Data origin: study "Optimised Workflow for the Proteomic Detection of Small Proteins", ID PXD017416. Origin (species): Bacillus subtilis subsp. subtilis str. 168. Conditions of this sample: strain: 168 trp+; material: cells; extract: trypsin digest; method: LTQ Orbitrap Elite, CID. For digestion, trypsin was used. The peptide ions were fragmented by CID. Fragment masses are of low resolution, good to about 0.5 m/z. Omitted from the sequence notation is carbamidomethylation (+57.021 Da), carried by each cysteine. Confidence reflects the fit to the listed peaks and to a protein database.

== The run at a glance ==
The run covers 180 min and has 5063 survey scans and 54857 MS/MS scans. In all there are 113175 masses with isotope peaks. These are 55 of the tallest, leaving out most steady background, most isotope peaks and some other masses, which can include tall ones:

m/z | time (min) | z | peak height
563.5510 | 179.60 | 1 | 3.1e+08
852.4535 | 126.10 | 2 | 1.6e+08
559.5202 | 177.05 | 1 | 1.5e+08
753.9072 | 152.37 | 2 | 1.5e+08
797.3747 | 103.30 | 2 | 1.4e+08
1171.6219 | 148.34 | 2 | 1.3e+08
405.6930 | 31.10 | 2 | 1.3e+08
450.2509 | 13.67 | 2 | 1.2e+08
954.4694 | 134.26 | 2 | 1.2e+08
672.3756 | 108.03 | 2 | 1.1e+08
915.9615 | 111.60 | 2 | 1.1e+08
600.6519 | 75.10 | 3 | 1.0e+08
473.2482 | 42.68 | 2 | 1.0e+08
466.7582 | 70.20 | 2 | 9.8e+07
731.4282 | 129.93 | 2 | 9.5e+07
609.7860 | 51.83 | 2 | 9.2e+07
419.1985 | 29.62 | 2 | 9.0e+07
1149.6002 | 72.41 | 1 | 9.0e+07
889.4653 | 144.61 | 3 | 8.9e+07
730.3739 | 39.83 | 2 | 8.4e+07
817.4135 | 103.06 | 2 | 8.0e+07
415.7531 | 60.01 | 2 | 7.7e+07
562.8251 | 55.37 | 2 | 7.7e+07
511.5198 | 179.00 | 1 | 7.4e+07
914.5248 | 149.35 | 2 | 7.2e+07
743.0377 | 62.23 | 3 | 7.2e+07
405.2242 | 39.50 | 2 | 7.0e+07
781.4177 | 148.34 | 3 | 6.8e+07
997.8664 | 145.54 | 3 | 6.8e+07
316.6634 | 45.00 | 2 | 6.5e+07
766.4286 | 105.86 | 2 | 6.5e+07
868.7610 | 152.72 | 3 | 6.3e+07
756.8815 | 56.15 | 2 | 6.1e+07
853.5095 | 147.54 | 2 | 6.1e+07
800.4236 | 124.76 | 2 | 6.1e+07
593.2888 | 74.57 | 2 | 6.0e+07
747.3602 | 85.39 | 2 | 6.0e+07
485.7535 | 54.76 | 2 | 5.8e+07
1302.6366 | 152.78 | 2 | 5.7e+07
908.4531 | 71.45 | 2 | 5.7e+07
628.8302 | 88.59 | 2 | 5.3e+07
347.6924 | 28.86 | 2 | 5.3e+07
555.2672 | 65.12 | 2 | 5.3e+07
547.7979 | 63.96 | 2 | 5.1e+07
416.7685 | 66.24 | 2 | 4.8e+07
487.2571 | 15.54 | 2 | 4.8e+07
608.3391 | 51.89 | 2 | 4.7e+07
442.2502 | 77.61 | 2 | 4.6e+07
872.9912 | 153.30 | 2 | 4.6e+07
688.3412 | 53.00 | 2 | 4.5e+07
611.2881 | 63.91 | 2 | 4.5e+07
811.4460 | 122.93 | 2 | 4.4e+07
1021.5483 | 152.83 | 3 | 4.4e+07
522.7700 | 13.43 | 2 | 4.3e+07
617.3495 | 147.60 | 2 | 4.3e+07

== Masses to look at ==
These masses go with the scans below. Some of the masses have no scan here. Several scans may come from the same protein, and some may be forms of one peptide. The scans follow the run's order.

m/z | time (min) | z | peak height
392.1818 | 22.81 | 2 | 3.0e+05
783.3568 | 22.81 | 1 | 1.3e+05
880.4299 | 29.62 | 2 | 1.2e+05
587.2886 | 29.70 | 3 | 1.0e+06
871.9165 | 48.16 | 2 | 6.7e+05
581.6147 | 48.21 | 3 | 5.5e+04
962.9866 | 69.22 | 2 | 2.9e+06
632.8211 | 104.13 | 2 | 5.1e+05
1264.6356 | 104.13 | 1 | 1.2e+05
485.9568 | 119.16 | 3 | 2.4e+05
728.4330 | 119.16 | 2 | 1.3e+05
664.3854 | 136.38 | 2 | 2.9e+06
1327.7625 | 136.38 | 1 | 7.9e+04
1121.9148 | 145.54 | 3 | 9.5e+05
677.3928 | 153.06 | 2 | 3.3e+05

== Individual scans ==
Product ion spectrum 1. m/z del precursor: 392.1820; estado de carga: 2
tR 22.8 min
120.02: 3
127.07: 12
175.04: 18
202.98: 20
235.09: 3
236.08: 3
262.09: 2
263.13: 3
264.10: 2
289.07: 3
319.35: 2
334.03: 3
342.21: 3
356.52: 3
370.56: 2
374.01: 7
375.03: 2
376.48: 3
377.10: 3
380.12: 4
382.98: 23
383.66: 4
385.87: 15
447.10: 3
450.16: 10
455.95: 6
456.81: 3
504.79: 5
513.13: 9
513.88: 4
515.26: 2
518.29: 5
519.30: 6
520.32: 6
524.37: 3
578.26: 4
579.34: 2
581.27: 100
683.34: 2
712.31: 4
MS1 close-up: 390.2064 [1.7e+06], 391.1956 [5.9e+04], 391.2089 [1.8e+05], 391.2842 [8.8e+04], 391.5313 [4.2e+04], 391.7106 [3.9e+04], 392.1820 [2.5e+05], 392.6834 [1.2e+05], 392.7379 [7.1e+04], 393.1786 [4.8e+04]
Candidate: AMMMTAK
Confidence: fairly confident, 95%
Protein: Surfactin synthase subunit 2 (srfAB, Q04747)
Fragment matches: 319.35 (y3) | 450.16 (y4) | 581.27 (y5) | 712.31 (y6) | 202.98 (b2) | 334.03 (b3) | 447.10 (b4-H2O) | 175.04 (a2) | 382.98 (prec-H2O++)

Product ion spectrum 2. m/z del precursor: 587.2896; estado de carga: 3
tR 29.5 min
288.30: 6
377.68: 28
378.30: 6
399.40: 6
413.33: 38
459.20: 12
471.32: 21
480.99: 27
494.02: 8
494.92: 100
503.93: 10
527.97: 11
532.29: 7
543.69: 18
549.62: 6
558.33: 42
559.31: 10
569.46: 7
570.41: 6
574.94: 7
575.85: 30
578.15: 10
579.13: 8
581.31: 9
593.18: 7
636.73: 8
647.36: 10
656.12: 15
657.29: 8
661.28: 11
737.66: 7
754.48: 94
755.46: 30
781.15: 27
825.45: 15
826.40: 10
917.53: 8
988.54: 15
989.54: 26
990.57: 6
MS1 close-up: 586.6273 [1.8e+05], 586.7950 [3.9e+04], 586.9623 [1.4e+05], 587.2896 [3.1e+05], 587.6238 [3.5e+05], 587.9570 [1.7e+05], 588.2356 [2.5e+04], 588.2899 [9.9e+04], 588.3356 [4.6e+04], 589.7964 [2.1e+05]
Candidate: QASYQQHYPVSPAQR
Confidence: confident, 99%
Protein: Surfactin synthase subunit 2 (srfAB, Q04747)
Fragment matches: 471.32 (y4) | 558.33 (y5) | 754.48 (y7) | 377.68 (y7++) | 917.53 (y8) | 459.20 (y8++) | 527.97 (y9++) | 656.12 (y11++) | 737.66 (y12++) | 781.15 (y13++) | 578.15 (b5) | 503.93 (b8++) | 825.45 (b7-H2O) | 413.33 (b7-H2O++) | 988.54 (b8-H2O) | 494.92 (b8-H2O++) | 581.31 (prec-H2O+++) | 559.31 (y5 iso1) | 755.46 (y7 iso1) | 826.40 (b7-H2O iso1)

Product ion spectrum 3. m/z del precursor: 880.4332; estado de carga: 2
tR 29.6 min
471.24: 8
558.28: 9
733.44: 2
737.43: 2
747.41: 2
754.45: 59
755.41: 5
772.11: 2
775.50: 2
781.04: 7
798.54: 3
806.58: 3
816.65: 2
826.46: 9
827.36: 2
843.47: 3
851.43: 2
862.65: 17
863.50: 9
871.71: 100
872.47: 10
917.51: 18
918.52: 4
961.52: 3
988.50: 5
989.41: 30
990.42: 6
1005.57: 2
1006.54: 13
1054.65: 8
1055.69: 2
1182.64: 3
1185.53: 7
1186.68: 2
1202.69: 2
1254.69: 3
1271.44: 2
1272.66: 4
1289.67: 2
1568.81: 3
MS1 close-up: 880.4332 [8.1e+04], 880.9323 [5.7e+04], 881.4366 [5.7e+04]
Same neutral mass as scan 2, in a different charge state and at about the same time. Shared peaks include that scan's y4, y5, y7, y8 and y13++.
Candidate: QASYQQHYPVSPAQR
Confidence: confident, 99%
Protein: Surfactin synthase subunit 2 (srfAB, Q04747)
Fragment matches: 471.24 (y4) | 558.28 (y5) | 754.45 (y7) | 917.51 (y8) | 1054.65 (y9) | 1182.64 (y10) | 781.04 (y13++) | 816.65 (y14++) | 843.47 (b7) | 1006.54 (b8) | 1202.69 (b10) | 1289.67 (b11) | 826.46 (b7-NH3) | 988.50 (b8-H2O) | 989.41 (b8-NH3) | 1185.53 (b10-NH3) | 1272.66 (b11-NH3) | 1568.81 (b14-NH3) | 871.71 (prec-H2O++) | 755.41 (y7 iso1) | 827.36 (b7-NH3 iso1) | 918.52 (y8 iso1) | 990.42 (b8-NH3 iso1) | 1055.69 (y9 iso1) | 1186.68 (b10-NH3 iso1)

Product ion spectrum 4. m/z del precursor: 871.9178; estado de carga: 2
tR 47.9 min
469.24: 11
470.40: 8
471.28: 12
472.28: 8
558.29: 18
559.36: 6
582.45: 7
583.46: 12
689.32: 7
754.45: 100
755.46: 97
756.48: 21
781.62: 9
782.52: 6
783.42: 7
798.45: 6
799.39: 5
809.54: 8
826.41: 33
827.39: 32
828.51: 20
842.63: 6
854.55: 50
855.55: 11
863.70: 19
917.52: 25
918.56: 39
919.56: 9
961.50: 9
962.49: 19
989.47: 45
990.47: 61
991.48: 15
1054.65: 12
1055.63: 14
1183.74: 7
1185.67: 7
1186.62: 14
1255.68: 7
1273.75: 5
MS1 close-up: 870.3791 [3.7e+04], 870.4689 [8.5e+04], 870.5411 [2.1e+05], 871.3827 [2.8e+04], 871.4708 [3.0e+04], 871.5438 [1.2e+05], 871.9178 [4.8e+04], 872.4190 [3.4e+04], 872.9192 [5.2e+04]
Relative to scan 2, this peptide measures about 17.03 Da lighter. Shared peaks include scan 2's y4, y5, y7 and y8.
Candidate: (pyro)-QASYQQHYPVSPAQR
Confidence: fairly confident, 90%
Protein: Surfactin synthase subunit 2 (srfAB, Q04747)
Fragment matches: 471.28 (y4) | 558.29 (y5) | 754.45 (y7) | 917.52 (y8) | 1054.65 (y9) | 689.32 (b6) | 826.41 (b7) | 989.47 (b8) | 1185.67 (b10) | 1255.68 (b11-NH3) | 798.45 (a7) | 863.70 (prec-NH3++) | 559.36 (y5 iso1)

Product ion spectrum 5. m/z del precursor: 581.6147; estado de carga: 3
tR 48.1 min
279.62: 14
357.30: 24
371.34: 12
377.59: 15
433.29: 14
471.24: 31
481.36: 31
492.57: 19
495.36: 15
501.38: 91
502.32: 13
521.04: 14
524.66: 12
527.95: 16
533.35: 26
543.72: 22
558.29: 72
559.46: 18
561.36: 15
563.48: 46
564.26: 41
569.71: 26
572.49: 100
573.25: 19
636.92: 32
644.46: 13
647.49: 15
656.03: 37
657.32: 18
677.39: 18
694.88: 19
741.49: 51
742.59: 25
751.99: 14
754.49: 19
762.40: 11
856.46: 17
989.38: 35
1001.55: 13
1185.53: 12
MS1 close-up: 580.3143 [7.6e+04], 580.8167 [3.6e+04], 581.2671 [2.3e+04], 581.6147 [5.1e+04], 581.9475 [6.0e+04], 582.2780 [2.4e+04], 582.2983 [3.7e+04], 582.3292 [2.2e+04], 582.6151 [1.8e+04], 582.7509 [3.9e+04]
The same neutral mass as scan 4, in a different charge state and at about the same time. The peaks in common include that scan's b8, b10, y4, y5 and y7.
Candidate: (pyro)-QASYQQHYPVSPAQR
Confidence: confident, 99%
Protein: Surfactin synthase subunit 2 (srfAB, Q04747)
Fragment matches: 471.24 (y4) | 558.29 (y5) | 279.62 (y5++) | 657.32 (y6) | 754.49 (y7) | 377.59 (y7++) | 527.95 (y9++) | 656.03 (y11++) | 521.04 (y13+++) | 433.29 (b4) | 989.38 (b8) | 495.36 (b8++) | 543.72 (b9++) | 1185.53 (b10) | 636.92 (b11++) | 559.46 (y5 iso1)

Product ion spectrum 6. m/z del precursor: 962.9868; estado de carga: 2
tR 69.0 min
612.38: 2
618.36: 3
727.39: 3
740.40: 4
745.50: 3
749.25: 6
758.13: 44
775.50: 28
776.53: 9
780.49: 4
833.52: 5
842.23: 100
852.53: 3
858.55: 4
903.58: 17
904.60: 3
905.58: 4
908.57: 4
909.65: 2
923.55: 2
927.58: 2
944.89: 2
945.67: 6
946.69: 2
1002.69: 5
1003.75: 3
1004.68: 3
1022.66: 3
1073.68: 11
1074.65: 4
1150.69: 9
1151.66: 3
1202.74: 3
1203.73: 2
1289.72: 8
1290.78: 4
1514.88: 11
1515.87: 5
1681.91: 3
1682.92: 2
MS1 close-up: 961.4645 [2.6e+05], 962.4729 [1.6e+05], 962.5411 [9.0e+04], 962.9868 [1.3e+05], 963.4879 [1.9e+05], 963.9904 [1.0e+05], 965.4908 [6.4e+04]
Candidate: ELPAPQSEAVQPEYAAPK
Confidence: confident, 99%
Protein: Surfactin synthase subunit 2 (srfAB, Q04747)
Fragment matches: 775.50 (y7) | 903.58 (y8) | 1002.69 (y9) | 1073.68 (y10) | 1202.74 (y11) | 1289.72 (y12) | 1514.88 (y14) | 758.13 (y14++) | 842.23 (y16++) | 852.53 (b8) | 923.55 (b9) | 1022.66 (b10) | 1150.69 (b11) | 1681.91 (b16) | 618.36 (b6-H2O) | 905.58 (b9-H2O) | 1004.68 (b10-H2O) | 776.53 (y7 iso1) | 904.60 (y8 iso1) | 1003.75 (y9 iso1) | 1074.65 (y10 iso1) | 1151.66 (b11 iso1) | 1203.73 (y11 iso1) | 1290.78 (y12 iso1) | 1515.87 (y14 iso1)

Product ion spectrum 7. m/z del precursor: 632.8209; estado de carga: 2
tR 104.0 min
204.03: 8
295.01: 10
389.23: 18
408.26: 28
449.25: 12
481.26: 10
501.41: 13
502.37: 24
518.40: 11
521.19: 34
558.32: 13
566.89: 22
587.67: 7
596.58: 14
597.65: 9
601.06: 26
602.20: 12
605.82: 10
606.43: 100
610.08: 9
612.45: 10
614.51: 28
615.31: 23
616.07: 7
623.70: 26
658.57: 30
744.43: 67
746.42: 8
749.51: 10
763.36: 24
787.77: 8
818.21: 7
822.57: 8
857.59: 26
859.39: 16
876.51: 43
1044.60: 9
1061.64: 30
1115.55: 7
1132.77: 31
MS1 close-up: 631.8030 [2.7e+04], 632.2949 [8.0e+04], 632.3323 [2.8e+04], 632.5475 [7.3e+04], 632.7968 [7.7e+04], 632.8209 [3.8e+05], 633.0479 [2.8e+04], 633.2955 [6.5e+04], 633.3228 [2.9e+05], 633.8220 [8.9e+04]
Candidate: MYILNQLGQAN
Confidence: confident, 99%
Protein: Surfactin synthase subunit 2 (srfAB, Q04747)
Fragment matches: 204.03 (y2) | 389.23 (y4) | 502.37 (y5) | 744.43 (y7) | 857.59 (y8) | 408.26 (b3) | 521.19 (b4) | 763.36 (b6) | 876.51 (b7) | 1061.64 (b9) | 1132.77 (b10) | 746.42 (b6-NH3) | 1044.60 (b9-NH3) | 623.70 (prec-H2O++)

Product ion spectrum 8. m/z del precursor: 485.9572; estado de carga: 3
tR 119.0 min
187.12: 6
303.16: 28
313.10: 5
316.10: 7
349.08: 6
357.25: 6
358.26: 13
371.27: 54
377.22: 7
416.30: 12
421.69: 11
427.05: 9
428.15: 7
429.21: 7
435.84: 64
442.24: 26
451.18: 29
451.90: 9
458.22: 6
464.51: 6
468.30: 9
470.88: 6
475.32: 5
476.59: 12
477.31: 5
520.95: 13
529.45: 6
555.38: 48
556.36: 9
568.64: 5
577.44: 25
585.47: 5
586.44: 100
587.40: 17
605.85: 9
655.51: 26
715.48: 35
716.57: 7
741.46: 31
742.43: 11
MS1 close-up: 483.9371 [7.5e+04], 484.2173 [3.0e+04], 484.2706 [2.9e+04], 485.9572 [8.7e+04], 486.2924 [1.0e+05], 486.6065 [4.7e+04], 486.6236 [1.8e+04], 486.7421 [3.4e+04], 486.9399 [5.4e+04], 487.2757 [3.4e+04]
Candidate: KLAEIWEGILGVK
Confidence: confident, 99%
Protein: Surfactin synthase subunit 2 (srfAB, Q04747)
Fragment matches: 303.16 (y3) | 416.30 (y4) | 529.45 (y5) | 586.44 (y6) | 715.48 (y7) | 358.26 (y7++) | 451.18 (y8++) | 442.24 (b4) | 555.38 (b5) | 741.46 (b6) | 371.27 (b6++) | 435.84 (b7++) | 464.51 (b8++) | 520.95 (b9++) | 577.44 (b10++) | 605.85 (b11++) | 655.51 (b12++ or y12-H2O++) | 556.36 (b5 iso1) | 587.40 (y6 iso1) | 716.57 (y7 iso1) | 742.43 (b6 iso1)

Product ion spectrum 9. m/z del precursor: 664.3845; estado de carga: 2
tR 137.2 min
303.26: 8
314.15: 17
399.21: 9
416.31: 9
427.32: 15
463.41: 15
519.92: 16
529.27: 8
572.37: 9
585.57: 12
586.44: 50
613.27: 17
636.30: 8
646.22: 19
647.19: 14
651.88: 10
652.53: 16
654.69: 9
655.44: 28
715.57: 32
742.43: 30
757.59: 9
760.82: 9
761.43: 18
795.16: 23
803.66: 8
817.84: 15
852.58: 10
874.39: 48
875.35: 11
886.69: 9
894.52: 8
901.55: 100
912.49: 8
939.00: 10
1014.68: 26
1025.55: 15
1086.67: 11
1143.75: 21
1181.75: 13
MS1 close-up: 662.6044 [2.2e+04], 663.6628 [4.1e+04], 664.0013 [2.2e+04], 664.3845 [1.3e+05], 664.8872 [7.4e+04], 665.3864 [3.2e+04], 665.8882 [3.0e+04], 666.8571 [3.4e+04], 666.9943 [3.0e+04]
Relative to scan 8, this peptide measures about 128.10 Da lighter. The peaks in common include that scan's y3, y4, y6 and y7. Shifted by that mass: scan 8's b4 to 314.15 (b3 here), b5 to 427.32 (b4 here), b6 to 613.27 (b5 here).
Candidate: LAEIWEGILGVK
Confidence: confident, 99%
Protein: Surfactin synthase subunit 2 (srfAB, Q04747)
Fragment matches: 303.26 (y3) | 416.31 (y4) | 586.44 (y6) | 715.57 (y7) | 901.55 (y8) | 1014.68 (y9) | 1143.75 (y10) | 572.37 (y10++) | 314.15 (b3) | 427.32 (b4) | 613.27 (b5) | 742.43 (b6) | 912.49 (b8) | 1025.55 (b9) | 1181.75 (b11) | 894.52 (b8-H2O) | 655.44 (prec-H2O++)

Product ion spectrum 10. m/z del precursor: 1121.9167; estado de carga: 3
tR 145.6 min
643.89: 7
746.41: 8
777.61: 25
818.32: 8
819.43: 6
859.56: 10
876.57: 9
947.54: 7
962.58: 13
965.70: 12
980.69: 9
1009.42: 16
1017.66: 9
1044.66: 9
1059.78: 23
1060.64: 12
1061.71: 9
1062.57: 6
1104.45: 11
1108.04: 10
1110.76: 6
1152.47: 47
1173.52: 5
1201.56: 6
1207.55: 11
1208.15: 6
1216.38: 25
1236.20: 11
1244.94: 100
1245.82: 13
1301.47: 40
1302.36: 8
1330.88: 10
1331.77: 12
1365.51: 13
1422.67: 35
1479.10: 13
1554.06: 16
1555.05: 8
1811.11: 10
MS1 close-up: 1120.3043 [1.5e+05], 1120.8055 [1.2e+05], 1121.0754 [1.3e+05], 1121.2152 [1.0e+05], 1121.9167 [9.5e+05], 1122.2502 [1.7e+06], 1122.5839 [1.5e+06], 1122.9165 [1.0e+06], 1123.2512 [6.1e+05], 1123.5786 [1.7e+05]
Candidate: MYILNQLGQANTSYNVPAVLLLEGEVDKDR
Confidence: confident, 99%
Protein: Surfactin synthase subunit 2 (srfAB, Q04747)
Fragment matches: 947.54 (y8) | 1173.52 (y10) | 643.89 (y11++) | 1554.06 (y14) | 777.61 (y14++) | 965.70 (y17++) | 1009.42 (y18++) | 1059.78 (y19++) | 1152.47 (y21++) | 1216.38 (y22++) | 1244.94 (y23++) | 1301.47 (y24++) | 1365.51 (y25++) | 1422.67 (y26++) | 1479.10 (y27++) | 876.57 (b7) | 1811.11 (b16) | 746.41 (b6-NH3) | 859.56 (b7-NH3) | 1044.66 (b9-NH3) | 1330.88 (b12-NH3) | 818.32 (y15-H2O++ or y7) | 1108.04 (y20-H2O++ or y20-NH3++) | 1555.05 (y14 iso1)

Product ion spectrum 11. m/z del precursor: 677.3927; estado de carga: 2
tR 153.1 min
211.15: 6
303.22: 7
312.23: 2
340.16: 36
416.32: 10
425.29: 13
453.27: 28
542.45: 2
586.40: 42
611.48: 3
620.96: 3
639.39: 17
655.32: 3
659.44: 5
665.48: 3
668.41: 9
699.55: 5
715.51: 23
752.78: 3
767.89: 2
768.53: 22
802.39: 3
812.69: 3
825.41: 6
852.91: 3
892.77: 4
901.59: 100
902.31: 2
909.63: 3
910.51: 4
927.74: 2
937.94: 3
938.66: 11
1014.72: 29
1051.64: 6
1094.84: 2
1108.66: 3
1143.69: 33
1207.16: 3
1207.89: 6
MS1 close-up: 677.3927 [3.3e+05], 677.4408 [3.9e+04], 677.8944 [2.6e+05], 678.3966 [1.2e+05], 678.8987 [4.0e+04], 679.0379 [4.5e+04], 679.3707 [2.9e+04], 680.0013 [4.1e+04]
Against scan 9, the neutral mass is about 26.02 Da heavier. The peaks in common include that scan's y3, y4, y6, y7, y8, y9 and y10. Moved by the same mass: that scan's b3 to 340.16, b4 to 453.27, b5 to 639.39, b6 to 768.53, b8 to 938.66.
Candidate: (+26)-LAEIWEGILGVK
Confidence: fairly confident, 90%
Protein: Surfactin synthase subunit 2 (srfAB, Q04747)
Fragment matches: 303.22 (y3) | 416.32 (y4) | 586.40 (y6) | 715.51 (y7) | 901.59 (y8) | 1014.72 (y9) | 1143.69 (y10) | 211.15 (b2) | 340.16 (b3) | 453.27 (b4) | 639.39 (b5) | 768.53 (b6) | 825.41 (b7) | 938.66 (b8) | 1051.64 (b9) | 1108.66 (b10) | 1207.89 (b11) | 312.23 (a3) | 425.29 (a4) | 611.48 (a5) | 910.51 (a8) | 668.41 (prec-H2O++)

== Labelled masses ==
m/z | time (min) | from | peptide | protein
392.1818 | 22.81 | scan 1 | AMMMTAK | srfAB
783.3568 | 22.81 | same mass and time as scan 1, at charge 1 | AMMMTAK | srfAB
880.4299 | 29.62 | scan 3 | QASYQQHYPVSPAQR | srfAB
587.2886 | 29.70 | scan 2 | QASYQQHYPVSPAQR | srfAB
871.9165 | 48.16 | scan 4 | (pyro)-QASYQQHYPVSPAQR | srfAB
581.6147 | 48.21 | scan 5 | (pyro)-QASYQQHYPVSPAQR | srfAB
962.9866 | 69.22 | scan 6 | ELPAPQSEAVQPEYAAPK | srfAB
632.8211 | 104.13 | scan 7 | MYILNQLGQAN | srfAB
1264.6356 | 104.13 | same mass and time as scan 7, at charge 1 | MYILNQLGQAN | srfAB
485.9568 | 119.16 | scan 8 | KLAEIWEGILGVK | srfAB
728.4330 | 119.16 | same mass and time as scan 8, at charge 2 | KLAEIWEGILGVK | srfAB
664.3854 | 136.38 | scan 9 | LAEIWEGILGVK | srfAB
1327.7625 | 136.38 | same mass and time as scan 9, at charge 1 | LAEIWEGILGVK | srfAB
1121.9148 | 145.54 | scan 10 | MYILNQLGQANTSYNVPAVLLLEGEVDKDR | srfAB
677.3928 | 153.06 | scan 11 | (+26)-LAEIWEGILGVK | srfAB

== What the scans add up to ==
- Scans 1, 2, 3, 4, 5, 6, 7, 8, 9, 10 and 11: 7 peptides of Surfactin synthase subunit 2 (srfAB, Q04747). These scans cover residues 950-967, 973-985, 1002-1008, 1051-1065 and 1067-1096 of its 3583 residues.